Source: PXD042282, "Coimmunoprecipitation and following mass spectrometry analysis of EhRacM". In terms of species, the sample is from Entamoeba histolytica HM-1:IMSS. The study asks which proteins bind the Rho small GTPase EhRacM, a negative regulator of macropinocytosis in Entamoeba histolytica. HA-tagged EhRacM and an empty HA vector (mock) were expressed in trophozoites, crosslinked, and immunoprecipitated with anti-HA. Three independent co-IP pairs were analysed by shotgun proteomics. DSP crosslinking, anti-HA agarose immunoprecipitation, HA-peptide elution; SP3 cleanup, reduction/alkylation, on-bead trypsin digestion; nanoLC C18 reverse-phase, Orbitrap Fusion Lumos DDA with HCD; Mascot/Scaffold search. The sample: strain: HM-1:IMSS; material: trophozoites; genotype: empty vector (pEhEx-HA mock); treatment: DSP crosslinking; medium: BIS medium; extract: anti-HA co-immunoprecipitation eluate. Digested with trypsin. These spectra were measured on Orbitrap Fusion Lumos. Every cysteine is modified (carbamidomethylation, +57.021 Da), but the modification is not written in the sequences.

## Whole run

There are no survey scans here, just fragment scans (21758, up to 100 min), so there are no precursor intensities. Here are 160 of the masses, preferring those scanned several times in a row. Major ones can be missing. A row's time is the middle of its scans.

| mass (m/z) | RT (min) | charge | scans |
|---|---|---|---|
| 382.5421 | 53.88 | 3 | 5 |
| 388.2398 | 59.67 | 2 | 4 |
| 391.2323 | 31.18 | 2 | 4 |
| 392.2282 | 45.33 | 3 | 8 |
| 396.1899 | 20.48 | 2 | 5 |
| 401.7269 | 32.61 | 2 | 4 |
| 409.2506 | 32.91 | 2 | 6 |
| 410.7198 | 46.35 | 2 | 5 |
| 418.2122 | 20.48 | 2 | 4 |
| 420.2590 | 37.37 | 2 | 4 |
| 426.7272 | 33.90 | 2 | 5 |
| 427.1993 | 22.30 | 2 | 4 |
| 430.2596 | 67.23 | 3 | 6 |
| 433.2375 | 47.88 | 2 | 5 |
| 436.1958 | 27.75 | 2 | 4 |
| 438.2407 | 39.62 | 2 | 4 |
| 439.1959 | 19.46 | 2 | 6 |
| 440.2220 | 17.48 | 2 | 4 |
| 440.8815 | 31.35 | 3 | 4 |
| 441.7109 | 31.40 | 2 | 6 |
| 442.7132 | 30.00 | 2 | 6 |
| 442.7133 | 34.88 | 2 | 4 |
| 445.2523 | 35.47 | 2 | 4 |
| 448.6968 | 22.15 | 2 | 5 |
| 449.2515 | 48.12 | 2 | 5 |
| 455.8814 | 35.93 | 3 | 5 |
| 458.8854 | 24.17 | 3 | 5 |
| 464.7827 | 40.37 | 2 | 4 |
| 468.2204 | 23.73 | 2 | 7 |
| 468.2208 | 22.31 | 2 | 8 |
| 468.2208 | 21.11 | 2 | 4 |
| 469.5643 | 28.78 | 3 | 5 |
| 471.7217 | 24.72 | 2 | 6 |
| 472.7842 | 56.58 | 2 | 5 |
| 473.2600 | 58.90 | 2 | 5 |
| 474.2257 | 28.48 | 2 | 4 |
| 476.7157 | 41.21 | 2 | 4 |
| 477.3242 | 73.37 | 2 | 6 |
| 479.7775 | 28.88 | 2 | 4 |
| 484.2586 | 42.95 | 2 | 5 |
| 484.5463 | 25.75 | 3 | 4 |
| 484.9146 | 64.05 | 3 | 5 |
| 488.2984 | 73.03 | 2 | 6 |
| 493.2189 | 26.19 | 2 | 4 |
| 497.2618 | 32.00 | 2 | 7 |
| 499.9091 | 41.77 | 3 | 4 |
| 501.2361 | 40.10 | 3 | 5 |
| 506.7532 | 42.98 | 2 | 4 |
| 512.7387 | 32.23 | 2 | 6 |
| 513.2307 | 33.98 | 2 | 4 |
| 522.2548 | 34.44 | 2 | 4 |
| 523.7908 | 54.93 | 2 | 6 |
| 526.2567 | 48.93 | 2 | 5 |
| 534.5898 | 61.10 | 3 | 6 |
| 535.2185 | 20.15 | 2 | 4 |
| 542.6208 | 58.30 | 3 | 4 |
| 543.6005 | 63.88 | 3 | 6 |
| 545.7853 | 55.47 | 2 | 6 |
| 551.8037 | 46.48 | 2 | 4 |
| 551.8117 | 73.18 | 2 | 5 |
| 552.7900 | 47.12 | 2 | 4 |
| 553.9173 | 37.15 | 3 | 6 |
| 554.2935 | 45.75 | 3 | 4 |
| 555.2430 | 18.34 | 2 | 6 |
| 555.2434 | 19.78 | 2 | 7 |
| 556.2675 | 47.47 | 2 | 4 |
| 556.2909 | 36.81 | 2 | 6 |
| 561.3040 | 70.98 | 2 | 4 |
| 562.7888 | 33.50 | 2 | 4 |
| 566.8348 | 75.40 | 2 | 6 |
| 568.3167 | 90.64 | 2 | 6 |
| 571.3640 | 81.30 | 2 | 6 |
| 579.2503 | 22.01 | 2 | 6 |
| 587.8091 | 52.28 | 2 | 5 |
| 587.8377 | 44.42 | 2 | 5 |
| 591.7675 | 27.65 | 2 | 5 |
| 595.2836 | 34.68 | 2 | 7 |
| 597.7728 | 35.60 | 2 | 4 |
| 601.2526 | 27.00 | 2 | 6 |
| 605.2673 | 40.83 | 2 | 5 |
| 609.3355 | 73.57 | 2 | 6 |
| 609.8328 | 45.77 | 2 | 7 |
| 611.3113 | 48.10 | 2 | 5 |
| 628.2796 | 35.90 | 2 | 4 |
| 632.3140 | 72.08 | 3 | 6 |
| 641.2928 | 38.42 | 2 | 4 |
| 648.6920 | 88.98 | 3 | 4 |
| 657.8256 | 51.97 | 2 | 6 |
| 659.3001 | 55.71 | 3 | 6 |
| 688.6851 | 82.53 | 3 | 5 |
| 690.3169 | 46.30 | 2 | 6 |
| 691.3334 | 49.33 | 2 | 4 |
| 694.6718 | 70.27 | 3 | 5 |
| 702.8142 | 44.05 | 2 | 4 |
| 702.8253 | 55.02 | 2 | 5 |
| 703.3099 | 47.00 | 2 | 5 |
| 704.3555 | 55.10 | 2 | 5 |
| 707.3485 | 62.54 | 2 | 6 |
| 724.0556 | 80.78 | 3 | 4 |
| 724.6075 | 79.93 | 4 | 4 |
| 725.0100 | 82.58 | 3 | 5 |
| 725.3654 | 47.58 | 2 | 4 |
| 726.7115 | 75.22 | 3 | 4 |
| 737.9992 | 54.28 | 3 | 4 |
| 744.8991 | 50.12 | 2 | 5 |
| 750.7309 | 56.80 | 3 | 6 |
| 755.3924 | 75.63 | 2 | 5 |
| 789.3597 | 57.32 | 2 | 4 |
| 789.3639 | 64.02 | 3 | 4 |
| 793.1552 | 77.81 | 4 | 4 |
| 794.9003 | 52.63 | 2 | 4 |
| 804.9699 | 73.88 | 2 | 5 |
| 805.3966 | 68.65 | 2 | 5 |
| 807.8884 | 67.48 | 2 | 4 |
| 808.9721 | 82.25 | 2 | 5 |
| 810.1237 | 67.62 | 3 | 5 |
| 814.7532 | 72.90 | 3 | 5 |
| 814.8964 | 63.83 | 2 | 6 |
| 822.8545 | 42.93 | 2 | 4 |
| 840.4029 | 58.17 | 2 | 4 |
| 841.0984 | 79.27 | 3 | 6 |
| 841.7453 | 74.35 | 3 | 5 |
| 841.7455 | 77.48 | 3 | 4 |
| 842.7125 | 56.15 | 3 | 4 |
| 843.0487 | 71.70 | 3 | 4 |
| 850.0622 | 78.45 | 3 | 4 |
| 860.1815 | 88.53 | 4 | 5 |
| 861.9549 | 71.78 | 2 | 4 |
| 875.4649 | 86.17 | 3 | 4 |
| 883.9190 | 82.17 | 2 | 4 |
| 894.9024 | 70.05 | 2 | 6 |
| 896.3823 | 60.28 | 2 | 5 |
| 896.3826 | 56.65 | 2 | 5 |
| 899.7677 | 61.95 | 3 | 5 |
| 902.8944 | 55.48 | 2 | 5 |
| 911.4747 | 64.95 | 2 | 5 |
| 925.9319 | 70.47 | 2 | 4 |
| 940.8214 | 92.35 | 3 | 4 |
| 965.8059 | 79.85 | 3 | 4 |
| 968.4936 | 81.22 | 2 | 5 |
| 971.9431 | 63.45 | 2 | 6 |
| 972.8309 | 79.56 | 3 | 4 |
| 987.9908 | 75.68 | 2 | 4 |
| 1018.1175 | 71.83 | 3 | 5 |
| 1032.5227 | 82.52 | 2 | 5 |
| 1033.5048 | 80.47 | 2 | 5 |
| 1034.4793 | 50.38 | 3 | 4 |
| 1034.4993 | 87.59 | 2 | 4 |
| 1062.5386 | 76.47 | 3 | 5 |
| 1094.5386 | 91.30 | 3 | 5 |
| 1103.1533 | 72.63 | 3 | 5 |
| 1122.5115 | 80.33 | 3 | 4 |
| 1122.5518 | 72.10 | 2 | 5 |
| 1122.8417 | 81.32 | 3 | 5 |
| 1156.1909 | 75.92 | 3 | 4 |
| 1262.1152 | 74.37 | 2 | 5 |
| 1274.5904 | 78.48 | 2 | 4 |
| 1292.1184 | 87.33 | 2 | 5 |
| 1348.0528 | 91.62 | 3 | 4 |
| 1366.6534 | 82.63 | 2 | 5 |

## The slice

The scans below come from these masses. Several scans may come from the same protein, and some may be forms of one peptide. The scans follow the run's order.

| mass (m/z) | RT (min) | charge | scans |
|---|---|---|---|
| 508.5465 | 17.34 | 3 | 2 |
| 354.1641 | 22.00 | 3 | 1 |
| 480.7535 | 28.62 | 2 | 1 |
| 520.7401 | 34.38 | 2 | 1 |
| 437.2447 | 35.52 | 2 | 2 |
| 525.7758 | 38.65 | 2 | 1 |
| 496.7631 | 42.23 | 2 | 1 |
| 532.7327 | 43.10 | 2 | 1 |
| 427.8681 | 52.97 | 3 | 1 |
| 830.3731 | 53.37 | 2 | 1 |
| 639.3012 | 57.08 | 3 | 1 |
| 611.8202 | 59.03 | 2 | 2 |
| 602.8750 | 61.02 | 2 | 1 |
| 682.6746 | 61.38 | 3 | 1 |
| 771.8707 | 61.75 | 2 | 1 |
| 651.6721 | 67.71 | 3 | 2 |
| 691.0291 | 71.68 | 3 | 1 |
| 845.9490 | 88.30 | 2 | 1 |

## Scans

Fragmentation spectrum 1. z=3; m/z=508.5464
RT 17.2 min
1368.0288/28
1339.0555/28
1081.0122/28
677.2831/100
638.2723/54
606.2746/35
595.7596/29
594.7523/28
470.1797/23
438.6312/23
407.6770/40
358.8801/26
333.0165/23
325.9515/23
Peak annotations: 677.2831 is y6, 407.6770 is y7^2+, 594.7523 is y10^2+, 638.2723 is y11^2+, 606.2746 is y11-CH4SO^2+
Possible identities:
- M(ox)TSNM(ox)LHGDENSR: 90%
Protein: sphinganine-1-phosphate aldolase (EHI_039350, C4M8C7)

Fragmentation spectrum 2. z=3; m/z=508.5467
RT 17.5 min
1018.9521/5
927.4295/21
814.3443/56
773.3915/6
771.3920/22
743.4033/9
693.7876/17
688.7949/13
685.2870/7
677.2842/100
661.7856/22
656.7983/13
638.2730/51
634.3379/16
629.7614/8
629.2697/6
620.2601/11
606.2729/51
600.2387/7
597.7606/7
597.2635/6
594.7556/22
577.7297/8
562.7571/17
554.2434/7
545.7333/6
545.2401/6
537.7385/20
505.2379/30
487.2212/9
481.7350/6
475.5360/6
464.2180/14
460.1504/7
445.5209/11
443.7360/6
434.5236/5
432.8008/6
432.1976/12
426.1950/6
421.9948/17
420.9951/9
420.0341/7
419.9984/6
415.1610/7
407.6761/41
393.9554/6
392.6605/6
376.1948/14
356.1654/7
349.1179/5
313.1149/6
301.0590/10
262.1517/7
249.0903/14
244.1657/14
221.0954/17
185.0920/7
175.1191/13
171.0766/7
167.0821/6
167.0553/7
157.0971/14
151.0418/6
The same precursor as scan 1 and at about the same time. The peaks in common include that scan's y6, y7^2+, y10^2+ and y11^2+.
Peak annotations: 175.1191 is y1, 262.1517 is y2, 376.1948 is y3, 505.2379 is y4, 620.2601 is y5, 677.2842 is y6, 814.3443 is y7, 407.6761 is y7^2+, 927.4295 is y8, 464.2180 is y8^2+, 537.7385 is y9^2+, 594.7556 is y10^2+, 638.2730 is y11^2+, 688.7949 is y12^2+, 249.0903 is b2, 487.2212 is y4-H2O, 562.7571 is y10-CH4SO^2+, 606.2729 is y11-CH4SO^2+, 629.2697 is y11-H2O^2+, 629.7614 is y11-NH3^2+, 656.7983 is y12-CH4SO^2+, 185.0920 is b2-CH4SO, 221.0954 is a2, 349.1179 is internal SNM(ox)
Possible identities:
- M(ox)TSNM(ox)LHGDENSR: 99%
Protein: sphinganine-1-phosphate aldolase (EHI_039350, C4M8C7)

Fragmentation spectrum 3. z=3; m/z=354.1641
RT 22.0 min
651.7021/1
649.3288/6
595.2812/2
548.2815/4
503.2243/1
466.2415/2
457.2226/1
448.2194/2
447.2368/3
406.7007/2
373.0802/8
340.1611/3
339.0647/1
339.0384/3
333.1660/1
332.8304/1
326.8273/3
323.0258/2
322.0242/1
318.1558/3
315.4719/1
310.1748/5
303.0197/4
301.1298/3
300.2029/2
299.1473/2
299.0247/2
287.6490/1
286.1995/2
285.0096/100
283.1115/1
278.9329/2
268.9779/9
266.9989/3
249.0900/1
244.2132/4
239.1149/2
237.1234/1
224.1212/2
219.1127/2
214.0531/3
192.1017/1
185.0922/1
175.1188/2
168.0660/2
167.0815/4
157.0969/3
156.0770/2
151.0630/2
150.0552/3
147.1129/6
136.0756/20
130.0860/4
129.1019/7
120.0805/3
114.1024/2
Peak annotations: 147.1129 is y1, 310.1748 is y2, 447.2368 is y3, 224.1212 is y3^2+, 548.2815 is y4, 649.3288 is y5, 406.7007 is y6^2+, 249.0900 is b2, 129.1019 is y1-H2O, 130.0860 is y1-NH3, 185.0922 is b2-CH4SO, 332.8304 is precursor-CH4SO^3+, 136.0756 is immonium Y
Possible identities:
- TM(ox)YTTHYK: 99%
Protein: Serine/threonine-protein phosphatase 2A 55 kDa regulatory subunit B (EHI_148170, C4LSY7)

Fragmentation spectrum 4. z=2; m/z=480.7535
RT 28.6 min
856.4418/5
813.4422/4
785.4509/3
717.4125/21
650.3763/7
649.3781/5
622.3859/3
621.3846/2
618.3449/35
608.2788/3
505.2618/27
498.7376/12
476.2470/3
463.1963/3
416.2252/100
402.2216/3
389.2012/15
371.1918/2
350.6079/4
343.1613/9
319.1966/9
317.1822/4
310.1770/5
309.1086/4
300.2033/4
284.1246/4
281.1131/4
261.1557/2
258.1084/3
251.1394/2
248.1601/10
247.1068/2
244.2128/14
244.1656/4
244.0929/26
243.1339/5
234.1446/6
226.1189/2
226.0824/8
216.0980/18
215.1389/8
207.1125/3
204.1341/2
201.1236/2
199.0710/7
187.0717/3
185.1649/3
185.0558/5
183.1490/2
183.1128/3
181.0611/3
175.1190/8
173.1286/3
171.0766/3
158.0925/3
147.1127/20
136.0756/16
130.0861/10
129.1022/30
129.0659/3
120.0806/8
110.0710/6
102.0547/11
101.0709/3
Peak annotations: 147.1127 is y1, 248.1601 is y2, 319.1966 is y3, 505.2618 is y5, 618.3449 is y6, 717.4125 is y7, 244.0929 is b2, 343.1613 is b3, 129.1022 is y1-H2O, 130.0861 is y1-NH3, 226.0824 is b2-H2O, 216.0980 is a2, 258.1084 is internal GEA, 371.1918 is internal IGEA, 102.0547 is immonium E
Possible identities:
- NEVIGEATK: 99%
Protein: sphinganine-1-phosphate aldolase (EHI_039350, C4M8C7)

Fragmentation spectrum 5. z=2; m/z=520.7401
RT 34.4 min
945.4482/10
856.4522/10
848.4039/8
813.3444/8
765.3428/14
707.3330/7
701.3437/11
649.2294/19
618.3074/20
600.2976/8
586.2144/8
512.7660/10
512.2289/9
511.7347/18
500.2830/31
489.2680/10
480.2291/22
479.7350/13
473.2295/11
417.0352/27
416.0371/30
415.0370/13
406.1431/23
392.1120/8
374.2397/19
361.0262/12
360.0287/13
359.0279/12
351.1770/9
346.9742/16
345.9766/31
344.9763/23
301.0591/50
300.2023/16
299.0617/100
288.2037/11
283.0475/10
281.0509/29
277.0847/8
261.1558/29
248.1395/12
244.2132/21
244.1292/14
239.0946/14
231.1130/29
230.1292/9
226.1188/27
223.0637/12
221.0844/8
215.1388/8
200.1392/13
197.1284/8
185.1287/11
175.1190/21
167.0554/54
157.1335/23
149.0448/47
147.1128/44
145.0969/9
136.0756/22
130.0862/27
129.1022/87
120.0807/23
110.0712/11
Peak annotations: 147.1128 is y1, 261.1558 is y2, 374.2397 is y3, 489.2680 is y4, 618.3074 is y5, 765.3428 is y6, 129.1022 is y1-H2O, 130.0862 is y1-NH3, 244.1292 is y2-NH3, 600.2976 is y5-H2O, 701.3437 is y6-CH4SO, 406.1431 is b3-NH3, 649.2294 is b5-H2O, 248.1395 is a2, 511.7347 is precursor-H2O^2+, 512.2289 is precursor-NH3^2+, 392.1120 is internal M(ox)ED, 120.0807 is immonium F
Possible identities:
- QFM(ox)EDLNK: 99%
Protein: sphinganine-1-phosphate aldolase (EHI_039350, C4M8C7)

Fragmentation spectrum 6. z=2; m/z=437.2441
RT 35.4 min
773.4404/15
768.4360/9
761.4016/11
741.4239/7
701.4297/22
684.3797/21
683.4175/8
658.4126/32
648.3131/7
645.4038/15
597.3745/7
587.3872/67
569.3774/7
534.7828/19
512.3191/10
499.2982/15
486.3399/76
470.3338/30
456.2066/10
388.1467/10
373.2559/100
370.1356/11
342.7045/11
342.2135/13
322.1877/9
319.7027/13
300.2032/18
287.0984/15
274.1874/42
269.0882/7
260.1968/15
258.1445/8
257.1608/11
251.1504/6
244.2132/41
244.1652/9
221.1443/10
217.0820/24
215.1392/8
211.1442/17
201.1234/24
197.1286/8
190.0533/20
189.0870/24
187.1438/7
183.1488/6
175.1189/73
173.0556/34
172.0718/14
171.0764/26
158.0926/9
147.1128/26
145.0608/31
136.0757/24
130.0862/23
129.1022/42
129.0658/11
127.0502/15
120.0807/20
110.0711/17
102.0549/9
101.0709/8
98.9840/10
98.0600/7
Peak annotations: 175.1189 is y1, 274.1874 is y2, 373.2559 is y3, 486.3399 is y4, 587.3872 is y5, 701.4297 is y6, 173.0556 is b2, 287.0984 is b3, 388.1467 is b4, 158.0926 is y1-NH3, 257.1608 is y2-NH3, 569.3774 is y5-H2O, 683.4175 is y6-H2O, 342.2135 is y6-H2O^2+, 342.7045 is y6-NH3^2+, 741.4239 is y7-NH3, 269.0882 is b3-H2O, 370.1356 is b4-H2O, 145.0608 is a2, 172.0718 is internal GN, 187.1438 is internal TL-CO, 197.1286 is internal TL-H2O, 215.1392 is internal TL
Possible identities:
- DGNTLVVR: 99%
Protein: Serine/threonine-protein phosphatase 2A 55 kDa regulatory subunit B (EHI_148170, C4LSY7)

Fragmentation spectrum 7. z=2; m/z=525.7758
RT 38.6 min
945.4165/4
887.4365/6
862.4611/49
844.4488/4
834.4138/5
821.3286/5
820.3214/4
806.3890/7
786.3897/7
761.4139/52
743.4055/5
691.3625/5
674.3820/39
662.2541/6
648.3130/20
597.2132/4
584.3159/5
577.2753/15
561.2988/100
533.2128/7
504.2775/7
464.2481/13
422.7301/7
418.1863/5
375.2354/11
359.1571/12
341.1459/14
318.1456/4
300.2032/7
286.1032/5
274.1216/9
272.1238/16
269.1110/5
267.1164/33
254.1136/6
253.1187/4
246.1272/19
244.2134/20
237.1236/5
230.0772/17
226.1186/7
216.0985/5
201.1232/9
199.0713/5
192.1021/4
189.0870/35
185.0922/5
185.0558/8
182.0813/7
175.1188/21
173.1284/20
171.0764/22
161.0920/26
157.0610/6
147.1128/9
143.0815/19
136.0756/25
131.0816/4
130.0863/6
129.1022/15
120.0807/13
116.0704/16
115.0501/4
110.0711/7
Peak annotations: 175.1188 is y1, 375.2354 is y3, 504.2775 is y4, 561.2988 is y5, 674.3820 is y6, 761.4139 is y7, 862.4611 is y8, 189.0870 is b2, 743.4055 is y7-H2O, 844.4488 is y8-H2O, 422.7301 is y8-H2O^2+, 171.0764 is b2-H2O, 272.1238 is b3-H2O, 359.1571 is b4-H2O, 161.0920 is a2, 173.1284 is internal SI-CO, 201.1232 is internal SI
Possible identities:
- STTSIGESLR: 99%
Protein: sphinganine-1-phosphate aldolase (EHI_039350, C4M8C7)

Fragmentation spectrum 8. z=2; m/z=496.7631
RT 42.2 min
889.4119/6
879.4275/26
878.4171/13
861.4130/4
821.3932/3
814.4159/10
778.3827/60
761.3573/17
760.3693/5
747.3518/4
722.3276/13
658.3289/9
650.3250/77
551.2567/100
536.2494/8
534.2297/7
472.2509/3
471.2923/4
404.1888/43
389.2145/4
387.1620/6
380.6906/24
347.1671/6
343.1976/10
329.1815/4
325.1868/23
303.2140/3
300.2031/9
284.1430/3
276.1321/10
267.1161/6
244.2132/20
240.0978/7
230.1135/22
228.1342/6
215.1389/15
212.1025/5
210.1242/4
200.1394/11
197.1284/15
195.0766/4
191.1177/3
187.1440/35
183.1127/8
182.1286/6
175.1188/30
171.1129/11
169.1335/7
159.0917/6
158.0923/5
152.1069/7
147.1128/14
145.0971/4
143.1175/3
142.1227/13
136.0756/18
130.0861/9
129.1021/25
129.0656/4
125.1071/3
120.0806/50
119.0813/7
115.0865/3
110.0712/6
Peak annotations: 175.1188 is y1, 347.1671 is y3, 404.1888 is y4, 551.2567 is y5, 276.1321 is y5^2+, 650.3250 is y6, 778.3827 is y7, 879.4275 is y8, 215.1389 is b2, 343.1976 is b3, 158.0923 is y1-NH3, 387.1620 is y4-NH3, 534.2297 is y5-NH3, 760.3693 is y7-H2O, 761.3573 is y7-NH3, 380.6906 is y7-H2O^2+, 861.4130 is y8-H2O, 197.1284 is b2-H2O, 325.1868 is b3-H2O, 187.1440 is a2, 200.1394 is internal QV-CO, 212.1025 is internal TQ-H2O, 228.1342 is internal QV, 230.1135 is internal TQ, 329.1815 is internal TQV, 120.0806 is immonium F
Possible identities:
- LTQVFGGDR: 99%
Protein: Serine/threonine-protein phosphatase 2A 55 kDa regulatory subunit B (EHI_148170, C4LSY7)

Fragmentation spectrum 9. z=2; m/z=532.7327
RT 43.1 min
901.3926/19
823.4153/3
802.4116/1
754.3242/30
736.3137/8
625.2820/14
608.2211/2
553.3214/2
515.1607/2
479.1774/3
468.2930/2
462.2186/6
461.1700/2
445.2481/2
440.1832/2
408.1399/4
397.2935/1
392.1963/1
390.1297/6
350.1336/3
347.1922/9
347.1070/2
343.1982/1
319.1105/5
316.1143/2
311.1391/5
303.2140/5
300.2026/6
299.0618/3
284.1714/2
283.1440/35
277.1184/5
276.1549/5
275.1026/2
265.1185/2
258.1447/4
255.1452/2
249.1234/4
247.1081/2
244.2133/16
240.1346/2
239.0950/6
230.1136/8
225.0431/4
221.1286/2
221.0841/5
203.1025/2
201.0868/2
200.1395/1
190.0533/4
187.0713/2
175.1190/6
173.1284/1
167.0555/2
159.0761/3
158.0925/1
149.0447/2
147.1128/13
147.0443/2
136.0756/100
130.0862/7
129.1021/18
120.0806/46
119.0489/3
Peak annotations: 147.1128 is y1, 276.1549 is y2, 347.1922 is y3, 462.2186 is y4, 625.2820 is y5, 754.3242 is y6, 901.3926 is y7, 311.1391 is b2, 440.1832 is b3, 129.1021 is y1-H2O, 130.0862 is y1-NH3, 258.1447 is y2-H2O, 736.3137 is y6-H2O, 283.1440 is a2, 159.0761 is internal DA-CO, 187.0713 is internal DA, 201.0868 is internal AE, 249.1234 is internal FE-CO, 277.1184 is internal FE, 316.1143 is internal DAE, 350.1336 is internal YDA, 390.1297 is internal EYD-H2O, 408.1399 is internal EYD, 479.1774 is internal EYDA, 120.0806 is immonium F, 136.0756 is immonium Y
Possible identities:
- YFEYDAEK: 99%
Protein: sphinganine-1-phosphate aldolase (EHI_039350, C4M8C7)

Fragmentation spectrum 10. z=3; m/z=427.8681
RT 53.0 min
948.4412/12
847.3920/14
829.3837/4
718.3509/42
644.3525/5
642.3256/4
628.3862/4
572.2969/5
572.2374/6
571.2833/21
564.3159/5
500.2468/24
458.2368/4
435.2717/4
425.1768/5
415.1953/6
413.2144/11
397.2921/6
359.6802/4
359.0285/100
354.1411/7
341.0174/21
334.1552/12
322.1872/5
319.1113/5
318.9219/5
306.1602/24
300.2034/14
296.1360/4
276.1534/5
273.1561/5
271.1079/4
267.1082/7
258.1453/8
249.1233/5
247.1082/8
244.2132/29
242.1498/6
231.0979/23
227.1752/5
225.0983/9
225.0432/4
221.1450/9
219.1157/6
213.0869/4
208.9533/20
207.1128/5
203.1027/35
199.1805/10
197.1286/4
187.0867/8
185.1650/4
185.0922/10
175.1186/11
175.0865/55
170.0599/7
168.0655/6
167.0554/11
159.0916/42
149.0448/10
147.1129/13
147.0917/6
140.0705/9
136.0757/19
Peak annotations: 147.1129 is y1, 276.1534 is y2, 413.2144 is y3, 207.1128 is y3^2+, 500.2468 is y4, 571.2833 is y5, 718.3509 is y6, 359.6802 is y6^2+, 847.3920 is y7, 948.4412 is y8, 334.1552 is b2, 258.1453 is y2-H2O, 829.3837 is y7-H2O, 415.1953 is y7-H2O^2+, 306.1602 is a2, 296.1360 is internal ASH, 354.1411 is internal SHE, 425.1768 is internal ASHE, 159.0916 is immonium W
Possible identities:
- FWTEFASHEK: 99%
Protein: Serine/threonine-protein phosphatase 2A 55 kDa regulatory subunit B (EHI_148170, C4LSY7)

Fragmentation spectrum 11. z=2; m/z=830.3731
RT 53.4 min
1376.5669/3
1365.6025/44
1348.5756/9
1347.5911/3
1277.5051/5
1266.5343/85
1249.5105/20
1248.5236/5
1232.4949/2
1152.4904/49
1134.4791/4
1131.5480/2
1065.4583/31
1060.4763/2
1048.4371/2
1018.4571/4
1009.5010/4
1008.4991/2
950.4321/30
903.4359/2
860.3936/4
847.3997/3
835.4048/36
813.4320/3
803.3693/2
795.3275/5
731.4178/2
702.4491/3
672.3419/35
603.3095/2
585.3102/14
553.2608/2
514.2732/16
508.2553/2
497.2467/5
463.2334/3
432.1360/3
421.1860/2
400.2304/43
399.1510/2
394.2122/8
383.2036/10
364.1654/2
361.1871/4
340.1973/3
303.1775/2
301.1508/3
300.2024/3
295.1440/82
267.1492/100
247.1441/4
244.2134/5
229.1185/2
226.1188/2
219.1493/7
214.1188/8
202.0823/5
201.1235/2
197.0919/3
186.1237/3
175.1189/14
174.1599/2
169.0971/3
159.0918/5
Peak annotations: 175.1189 is y1, 303.1775 is y2, 400.2304 is y3, 514.2732 is y4, 585.3102 is y5, 672.3419 is y6, 835.4048 is y7, 950.4321 is y8, 1065.4583 is y9, 1152.4904 is y10, 1266.5343 is y11, 1365.6025 is y12, 295.1440 is b2, 394.2122 is b3, 508.2553 is b4, 383.2036 is y3-NH3, 497.2467 is y4-NH3, 1048.4371 is y9-NH3, 1134.4791 is y10-H2O, 1248.5236 is y11-H2O, 1249.5105 is y11-NH3, 1347.5911 is y12-H2O, 1348.5756 is y12-NH3, 267.1492 is a2, 186.1237 is internal VN-CO, 202.0823 is internal NS, 214.1188 is internal VN, 219.1493 is internal FV-CO, 226.1188 is internal PQ, 247.1441 is internal FV, 301.1508 is internal VNS, 361.1871 is internal FVN, 432.1360 is internal NSDD
Possible identities:
- FFVNSDDYSANPQR: 99%
Protein: Serine/threonine-protein phosphatase 2A 55 kDa regulatory subunit B (EHI_148170, C4LSY7)

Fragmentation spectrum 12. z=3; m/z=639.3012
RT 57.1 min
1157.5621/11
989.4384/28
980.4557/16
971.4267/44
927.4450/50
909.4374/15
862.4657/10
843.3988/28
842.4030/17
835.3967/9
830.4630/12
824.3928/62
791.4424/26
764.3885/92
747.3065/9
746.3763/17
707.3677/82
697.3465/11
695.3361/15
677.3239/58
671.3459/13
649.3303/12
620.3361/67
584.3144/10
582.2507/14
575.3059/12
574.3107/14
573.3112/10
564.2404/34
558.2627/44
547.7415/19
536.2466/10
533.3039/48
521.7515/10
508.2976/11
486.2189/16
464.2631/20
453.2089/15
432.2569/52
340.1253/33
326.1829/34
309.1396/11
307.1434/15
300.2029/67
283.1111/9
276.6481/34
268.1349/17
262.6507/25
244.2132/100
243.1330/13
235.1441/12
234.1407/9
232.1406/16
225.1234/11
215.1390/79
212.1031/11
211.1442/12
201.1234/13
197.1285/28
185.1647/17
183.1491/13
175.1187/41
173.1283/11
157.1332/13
Peak annotations: 175.1187 is y1, 432.2569 is y4, 533.3039 is y5, 620.3361 is y6, 707.3677 is y7, 764.3885 is y8, 927.4450 is y9, 243.1330 is b2, 582.2507 is b5, 695.3361 is b6, 842.4030 is b7, 989.4384 is b8, 746.3763 is y8-H2O, 909.4374 is y9-H2O, 1157.5621 is y11-CH4SO, 225.1234 is b2-H2O, 564.2404 is b5-H2O, 677.3239 is b6-H2O, 824.3928 is b7-H2O, 971.4267 is b8-H2O, 486.2189 is b8-H2O^2+, 215.1390 is a2, 173.1283 is internal LS-CO, 201.1234 is internal LS, 340.1253 is internal SDH, 453.2089 is internal LSDH
Possible identities:
- ELSDHIFM(ox)YGSSTGTVR: 99%
Protein: Serine/threonine-protein phosphatase 2A 55 kDa regulatory subunit B (EHI_148170, C4LSY7)

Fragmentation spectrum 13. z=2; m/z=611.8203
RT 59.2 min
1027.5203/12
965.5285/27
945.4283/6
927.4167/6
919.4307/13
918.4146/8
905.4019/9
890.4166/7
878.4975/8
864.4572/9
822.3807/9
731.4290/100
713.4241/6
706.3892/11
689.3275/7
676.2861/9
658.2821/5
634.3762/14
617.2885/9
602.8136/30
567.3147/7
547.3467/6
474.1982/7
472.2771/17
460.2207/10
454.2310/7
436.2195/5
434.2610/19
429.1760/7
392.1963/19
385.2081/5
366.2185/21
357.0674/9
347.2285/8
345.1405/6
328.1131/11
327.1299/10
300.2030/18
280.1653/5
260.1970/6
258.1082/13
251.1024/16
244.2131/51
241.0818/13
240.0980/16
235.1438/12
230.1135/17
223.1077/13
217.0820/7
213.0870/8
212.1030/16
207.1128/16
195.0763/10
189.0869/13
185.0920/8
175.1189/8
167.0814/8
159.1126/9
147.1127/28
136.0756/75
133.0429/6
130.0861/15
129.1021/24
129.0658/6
Peak annotations: 147.1127 is y1, 260.1970 is y2, 347.2285 is y3, 434.2610 is y4, 547.3467 is y5, 634.3762 is y6, 731.4290 is y7, 366.2185 is y7^2+, 878.4975 is y8, 965.5285 is y9, 258.1082 is b2, 345.1405 is b3, 129.1021 is y1-H2O, 130.0861 is y1-NH3, 713.4241 is y7-H2O, 240.0980 is b2-H2O, 241.0818 is b2-NH3, 327.1299 is b3-H2O, 328.1131 is b3-NH3, 474.1982 is b4-H2O, 658.2821 is b6-H2O, 945.4283 is b9-H2O, 230.1135 is a2, 602.8136 is precursor-H2O^2+, 167.0814 is internal PS-H2O, 185.0920 is internal PS, 189.0869 is internal ES-CO, 217.0820 is internal ES, 385.2081 is internal PSIS
Possible identities:
- QESFPSISSIK: 99%
Protein: Serine/threonine-protein phosphatase 2A 55 kDa regulatory subunit B (EHI_148170, C4LSY7)

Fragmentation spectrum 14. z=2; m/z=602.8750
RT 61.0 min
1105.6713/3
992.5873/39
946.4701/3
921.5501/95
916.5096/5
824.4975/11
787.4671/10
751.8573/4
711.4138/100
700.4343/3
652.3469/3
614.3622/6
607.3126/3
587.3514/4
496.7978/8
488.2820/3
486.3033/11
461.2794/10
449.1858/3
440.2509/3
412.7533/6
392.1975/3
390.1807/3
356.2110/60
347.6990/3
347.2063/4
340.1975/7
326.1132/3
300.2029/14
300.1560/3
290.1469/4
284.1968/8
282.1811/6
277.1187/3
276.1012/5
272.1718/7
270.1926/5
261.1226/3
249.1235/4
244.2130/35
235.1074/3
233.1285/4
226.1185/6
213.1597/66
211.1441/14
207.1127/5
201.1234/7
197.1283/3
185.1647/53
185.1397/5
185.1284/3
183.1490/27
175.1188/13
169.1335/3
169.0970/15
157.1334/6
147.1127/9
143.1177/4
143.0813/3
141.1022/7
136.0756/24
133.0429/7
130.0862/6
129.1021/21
Peak annotations: 175.1188 is y1, 272.1718 is y2, 486.3033 is y4, 614.3622 is y5, 711.4138 is y6, 356.2110 is y6^2+, 824.4975 is y7, 412.7533 is y7^2+, 921.5501 is y8, 461.2794 is y8^2+, 992.5873 is y9, 496.7978 is y9^2+, 1105.6713 is y10, 213.1597 is b2, 284.1968 is b3, 347.2063 is y6-H2O^2+, 347.6990 is y6-NH3^2+, 488.2820 is y9-NH3^2+, 185.1647 is a2, 141.1022 is internal AP-CO, 157.1334 is internal LA-CO, 169.0970 is internal AP, 183.1490 is internal PL-CO, 185.1284 is internal LA, 211.1441 is internal PL, 226.1185 is internal PQ, 282.1811 is internal LAP, 440.2509 is internal LPQT
Possible identities:
- VLAPLPQTIPR: 99%
Protein: Serine/threonine-protein phosphatase 2A 55 kDa regulatory subunit B (EHI_148170, C4LSY7)
Looks chimeric with: AAFESLVQNVK, 2+, precursor 603.33. Ions: 143.0813 is b2, 147.1127 is y1, 587.3514 is y5, 700.4343 is y6, 787.4671 is y7, 916.5096 is y8

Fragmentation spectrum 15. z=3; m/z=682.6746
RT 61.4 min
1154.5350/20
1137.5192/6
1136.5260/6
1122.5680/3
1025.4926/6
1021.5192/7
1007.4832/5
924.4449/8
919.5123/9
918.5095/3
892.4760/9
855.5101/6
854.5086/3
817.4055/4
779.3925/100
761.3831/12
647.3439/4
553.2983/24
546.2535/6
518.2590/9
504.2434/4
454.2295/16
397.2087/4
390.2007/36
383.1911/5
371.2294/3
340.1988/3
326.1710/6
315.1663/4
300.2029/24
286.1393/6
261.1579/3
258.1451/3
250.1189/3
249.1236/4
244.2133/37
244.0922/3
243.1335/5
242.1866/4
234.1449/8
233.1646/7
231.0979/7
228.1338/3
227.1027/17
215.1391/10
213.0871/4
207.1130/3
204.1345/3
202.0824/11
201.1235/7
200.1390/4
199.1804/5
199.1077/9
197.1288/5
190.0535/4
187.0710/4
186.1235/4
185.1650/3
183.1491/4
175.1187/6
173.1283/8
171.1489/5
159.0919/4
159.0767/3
Peak annotations: 234.1449 is y2, 397.2087 is y3, 199.1077 is y3^2+, 454.2295 is y4, 553.2983 is y5, 779.3925 is y7, 390.2007 is y7^2+, 892.4760 is y8, 1021.5192 is y9, 1122.5680 is y10, 242.1866 is b2, 371.2294 is b3, 647.3439 is b5, 761.3831 is b6, 924.4449 is b7, 1025.4926 is b8, 1154.5350 is b9, 315.1663 is b5-H2O^2+, 1007.4832 is b8-H2O, 504.2434 is b8-H2O^2+, 1136.5260 is b9-H2O, 1137.5192 is b9-NH3, 213.0871 is internal TE-H2O, 215.1391 is internal EI-CO, 227.1027 is internal PE, 231.0979 is internal TE, 243.1335 is internal EI, 244.0922 is internal EN, 258.1451 is internal KE, 286.1393 is internal EVG, 326.1710 is internal PEV, 383.1911 is internal PEVG, 546.2535 is internal PEVGY
Possible identities:
- IKEFENYTEIPEVGYSK: 99%
Protein: sphinganine-1-phosphate aldolase (EHI_039350, C4M8C7)

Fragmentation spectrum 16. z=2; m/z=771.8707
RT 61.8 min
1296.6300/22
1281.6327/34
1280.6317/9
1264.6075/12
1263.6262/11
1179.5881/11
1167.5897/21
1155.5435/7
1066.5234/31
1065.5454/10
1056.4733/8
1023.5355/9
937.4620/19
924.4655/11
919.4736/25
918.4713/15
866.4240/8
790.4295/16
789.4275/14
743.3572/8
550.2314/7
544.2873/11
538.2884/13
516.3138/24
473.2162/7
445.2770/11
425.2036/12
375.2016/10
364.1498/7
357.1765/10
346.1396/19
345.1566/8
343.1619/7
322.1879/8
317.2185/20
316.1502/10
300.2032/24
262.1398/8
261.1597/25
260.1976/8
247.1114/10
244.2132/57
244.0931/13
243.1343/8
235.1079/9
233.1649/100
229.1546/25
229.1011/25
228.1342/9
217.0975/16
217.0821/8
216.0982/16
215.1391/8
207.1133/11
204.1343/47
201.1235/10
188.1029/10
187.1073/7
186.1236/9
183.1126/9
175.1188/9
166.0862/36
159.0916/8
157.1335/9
Peak annotations: 262.1398 is y2, 425.2036 is y3, 538.2884 is y4, 866.4240 is y7, 937.4620 is y8, 1179.5881 is y10, 235.1079 is b2, 364.1498 is b3, 217.0975 is b2-H2O, 346.1396 is b3-H2O, 207.1133 is a2
Possible identities:
- FSELEANDVLYDK: 99%
Protein: Serine/threonine-protein phosphatase 2A 55 kDa regulatory subunit B (EHI_148170, C4LSY7)

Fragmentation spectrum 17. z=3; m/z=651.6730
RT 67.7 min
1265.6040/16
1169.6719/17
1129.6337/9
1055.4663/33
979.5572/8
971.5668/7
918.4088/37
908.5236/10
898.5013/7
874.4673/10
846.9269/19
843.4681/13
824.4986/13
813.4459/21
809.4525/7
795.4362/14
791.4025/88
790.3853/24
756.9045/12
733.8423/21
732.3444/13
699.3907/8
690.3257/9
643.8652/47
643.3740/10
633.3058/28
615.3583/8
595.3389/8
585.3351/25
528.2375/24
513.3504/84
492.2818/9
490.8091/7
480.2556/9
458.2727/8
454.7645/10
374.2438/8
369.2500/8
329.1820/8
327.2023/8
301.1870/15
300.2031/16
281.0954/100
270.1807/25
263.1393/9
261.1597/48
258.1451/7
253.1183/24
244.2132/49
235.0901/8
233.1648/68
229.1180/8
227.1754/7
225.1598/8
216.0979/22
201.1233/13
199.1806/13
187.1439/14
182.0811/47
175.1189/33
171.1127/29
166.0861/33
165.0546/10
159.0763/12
Peak annotations: 175.1189 is y1, 458.2727 is y4, 732.3444 is y6, 918.4088 is y8, 1055.4663 is y9, 528.2375 is y9^2+, 1265.6040 is y11, 633.3058 is y11^2+, 690.3257 is y12^2+, 733.8423 is y13^2+, 790.3853 is y14^2+, 846.9269 is y15^2+, 261.1597 is b2, 374.2438 is b3, 233.1648 is a2
Possible identities:
- LFILSNPLHADNCPSVR: 99%
Protein: sphinganine-1-phosphate aldolase (EHI_039350, C4M8C7)

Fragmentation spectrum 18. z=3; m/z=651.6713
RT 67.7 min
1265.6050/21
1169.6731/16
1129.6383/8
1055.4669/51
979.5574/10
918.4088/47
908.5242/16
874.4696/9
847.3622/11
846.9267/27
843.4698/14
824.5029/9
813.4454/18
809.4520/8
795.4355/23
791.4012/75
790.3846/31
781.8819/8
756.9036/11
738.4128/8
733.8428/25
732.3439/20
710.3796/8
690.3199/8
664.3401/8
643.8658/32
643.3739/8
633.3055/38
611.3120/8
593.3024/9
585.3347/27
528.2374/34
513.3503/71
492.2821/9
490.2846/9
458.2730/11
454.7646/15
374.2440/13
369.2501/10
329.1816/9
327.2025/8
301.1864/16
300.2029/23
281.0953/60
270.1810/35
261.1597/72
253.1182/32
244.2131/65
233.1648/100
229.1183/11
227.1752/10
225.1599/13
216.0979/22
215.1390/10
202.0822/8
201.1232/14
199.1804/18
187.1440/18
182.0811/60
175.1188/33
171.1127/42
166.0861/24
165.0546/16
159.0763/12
Same precursor as scan 17 and at about the same time. The peaks in common include scan 17's y8, y9, y9^2+, y11, y11^2+, y13^2+, y14^2+ and y15^2+.
Peak annotations: 175.1188 is y1, 458.2730 is y4, 732.3439 is y6, 918.4088 is y8, 1055.4669 is y9, 528.2374 is y9^2+, 1265.6050 is y11, 633.3055 is y11^2+, 733.8428 is y13^2+, 790.3846 is y14^2+, 846.9267 is y15^2+, 261.1597 is b2, 374.2440 is b3, 233.1648 is a2
Possible identities:
- LFILSNPLHADNCPSVR: 99%
Protein: sphinganine-1-phosphate aldolase (EHI_039350, C4M8C7)

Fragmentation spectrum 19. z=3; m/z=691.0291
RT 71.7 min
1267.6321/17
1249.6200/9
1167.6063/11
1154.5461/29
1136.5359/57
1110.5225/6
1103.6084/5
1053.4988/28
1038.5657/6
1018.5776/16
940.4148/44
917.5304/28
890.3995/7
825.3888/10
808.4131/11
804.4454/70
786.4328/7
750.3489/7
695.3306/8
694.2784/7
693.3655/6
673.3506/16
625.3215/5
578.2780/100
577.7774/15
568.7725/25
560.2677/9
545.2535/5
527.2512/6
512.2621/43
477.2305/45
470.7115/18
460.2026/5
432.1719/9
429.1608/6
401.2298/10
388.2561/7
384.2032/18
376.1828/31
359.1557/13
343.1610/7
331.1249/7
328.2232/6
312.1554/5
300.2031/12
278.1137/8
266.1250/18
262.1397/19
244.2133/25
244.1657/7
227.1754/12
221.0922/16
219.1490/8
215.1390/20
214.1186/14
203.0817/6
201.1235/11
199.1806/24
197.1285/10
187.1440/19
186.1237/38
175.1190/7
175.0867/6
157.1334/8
Peak annotations: 262.1397 is y2, 376.1828 is y3, 477.2305 is y4, 578.2780 is y5, 804.4454 is y7, 917.5304 is y8, 1018.5776 is y9, 384.2032 is b3, 512.2621 is b4, 825.3888 is b7, 940.4148 is b8, 470.7115 is b8^2+, 1053.4988 is b9, 527.2512 is b9^2+, 1154.5461 is b10, 577.7774 is b10^2+, 1267.6321 is b11, 359.1557 is y3-NH3, 460.2026 is y4-NH3, 560.2677 is y5-H2O, 673.3506 is y6-H2O, 786.4328 is y7-H2O, 1136.5359 is b10-H2O, 568.7725 is b10-H2O^2+, 1249.6200 is b11-H2O, 219.1490 is a2, 187.1440 is internal LT-CO, 197.1285 is internal LT-H2O, 199.1806 is internal LL-CO, 215.1390 is internal LT, 227.1754 is internal LL, 266.1250 is internal HQ, 328.2232 is internal LTL, 331.1249 is internal TND, 429.1608 is internal PTDD, 432.1719 is internal TTND
Possible identities:
- FVHQPTDDLTLLLTTNDK: 99%
Protein: Serine/threonine-protein phosphatase 2A 55 kDa regulatory subunit B (EHI_148170, C4LSY7)

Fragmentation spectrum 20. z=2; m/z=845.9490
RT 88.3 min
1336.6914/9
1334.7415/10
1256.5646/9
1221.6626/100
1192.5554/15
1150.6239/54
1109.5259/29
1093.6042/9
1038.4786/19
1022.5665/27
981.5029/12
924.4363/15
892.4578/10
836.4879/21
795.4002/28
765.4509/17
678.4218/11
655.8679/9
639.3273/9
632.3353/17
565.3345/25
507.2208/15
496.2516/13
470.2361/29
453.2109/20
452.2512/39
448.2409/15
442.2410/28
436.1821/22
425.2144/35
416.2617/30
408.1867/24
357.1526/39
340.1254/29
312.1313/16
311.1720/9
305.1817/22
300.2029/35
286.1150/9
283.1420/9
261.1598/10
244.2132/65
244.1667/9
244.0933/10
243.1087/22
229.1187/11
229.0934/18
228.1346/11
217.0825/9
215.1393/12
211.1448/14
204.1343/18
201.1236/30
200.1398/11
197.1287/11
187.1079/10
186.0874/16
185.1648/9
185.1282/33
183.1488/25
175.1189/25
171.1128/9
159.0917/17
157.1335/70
Peak annotations: 204.1343 is y2, 305.1817 is y3, 452.2512 is y4, 565.3345 is y5, 678.4218 is y6, 765.4509 is y7, 836.4879 is y8, 1022.5665 is y9, 1093.6042 is y10, 1150.6239 is y11, 1221.6626 is y12, 1334.7415 is y13, 243.1087 is b3, 357.1526 is b4, 470.2361 is b5, 187.1079 is y2-NH3, 340.1254 is b4-NH3, 453.2109 is b5-NH3, 442.2410 is a5, 157.1335 is internal IA-CO, 185.1282 is internal IA, 200.1398 is internal NI-CO, 201.1236 is internal SL, 228.1346 is internal NI, 229.0934 is internal NN, 261.1598 is internal LF, 286.1150 is internal GNN, 159.0917 is immonium W
Possible identities:
- AGNNIAGAWASLLFTGK: 99%
Protein: sphinganine-1-phosphate aldolase (EHI_039350, C4M8C7)

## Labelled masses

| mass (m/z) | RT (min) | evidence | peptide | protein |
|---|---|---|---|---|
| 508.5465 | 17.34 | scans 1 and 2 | M(ox)TSNM(ox)LHGDENSR | sphinganine-1-phosphate aldolase (C4M8C7) |
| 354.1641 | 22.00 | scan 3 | TM(ox)YTTHYK | Serine/threonine-protein phosphatase 2A 55 kDa regulatory subunit B (C4LSY7) |
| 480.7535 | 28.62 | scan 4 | NEVIGEATK | sphinganine-1-phosphate aldolase (C4M8C7) |
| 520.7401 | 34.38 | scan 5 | QFM(ox)EDLNK | sphinganine-1-phosphate aldolase (C4M8C7) |
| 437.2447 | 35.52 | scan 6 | DGNTLVVR | Serine/threonine-protein phosphatase 2A 55 kDa regulatory subunit B (C4LSY7) |
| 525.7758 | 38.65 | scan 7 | STTSIGESLR | sphinganine-1-phosphate aldolase (C4M8C7) |
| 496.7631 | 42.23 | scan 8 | LTQVFGGDR | Serine/threonine-protein phosphatase 2A 55 kDa regulatory subunit B (C4LSY7) |
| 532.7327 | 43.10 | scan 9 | YFEYDAEK | sphinganine-1-phosphate aldolase (C4M8C7) |
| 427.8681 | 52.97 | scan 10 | FWTEFASHEK | Serine/threonine-protein phosphatase 2A 55 kDa regulatory subunit B (C4LSY7) |
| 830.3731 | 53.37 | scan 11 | FFVNSDDYSANPQR | Serine/threonine-protein phosphatase 2A 55 kDa regulatory subunit B (C4LSY7) |
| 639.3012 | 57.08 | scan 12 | ELSDHIFM(ox)YGSSTGTVR | Serine/threonine-protein phosphatase 2A 55 kDa regulatory subunit B (C4LSY7) |
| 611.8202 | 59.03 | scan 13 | QESFPSISSIK | Serine/threonine-protein phosphatase 2A 55 kDa regulatory subunit B (C4LSY7) |
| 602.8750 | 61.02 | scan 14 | VLAPLPQTIPR | Serine/threonine-protein phosphatase 2A 55 kDa regulatory subunit B (C4LSY7) |
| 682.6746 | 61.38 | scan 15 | IKEFENYTEIPEVGYSK | sphinganine-1-phosphate aldolase (C4M8C7) |
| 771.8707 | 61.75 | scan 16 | FSELEANDVLYDK | Serine/threonine-protein phosphatase 2A 55 kDa regulatory subunit B (C4LSY7) |
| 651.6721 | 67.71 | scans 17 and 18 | LFILSNPLHADNCPSVR | sphinganine-1-phosphate aldolase (C4M8C7) |
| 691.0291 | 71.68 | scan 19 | FVHQPTDDLTLLLTTNDK | Serine/threonine-protein phosphatase 2A 55 kDa regulatory subunit B (C4LSY7) |
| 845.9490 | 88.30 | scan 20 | AGNNIAGAWASLLFTGK | sphinganine-1-phosphate aldolase (C4M8C7) |

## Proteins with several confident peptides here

- Scans 1, 2, 4, 5, 7, 9, 15, 17, 18 and 20: 8 peptides of sphinganine-1-phosphate aldolase (EHI_039350, C4M8C7). These scans cover residues 53-79, 89-96, 114-139, 148-160, 356-372 and 459-466 of its 514 residues.
- Scans 3, 6, 8, 10, 11, 12, 13, 14, 16 and 19: 10 peptides of Serine/threonine-protein phosphatase 2A 55 kDa regulatory subunit B (EHI_148170, C4LSY7). These scans cover residues 8-16, 67-76, 95-112, 123-130, 214-230, 246-270, 274-281, 311-323 and 366-376 of its 440 residues.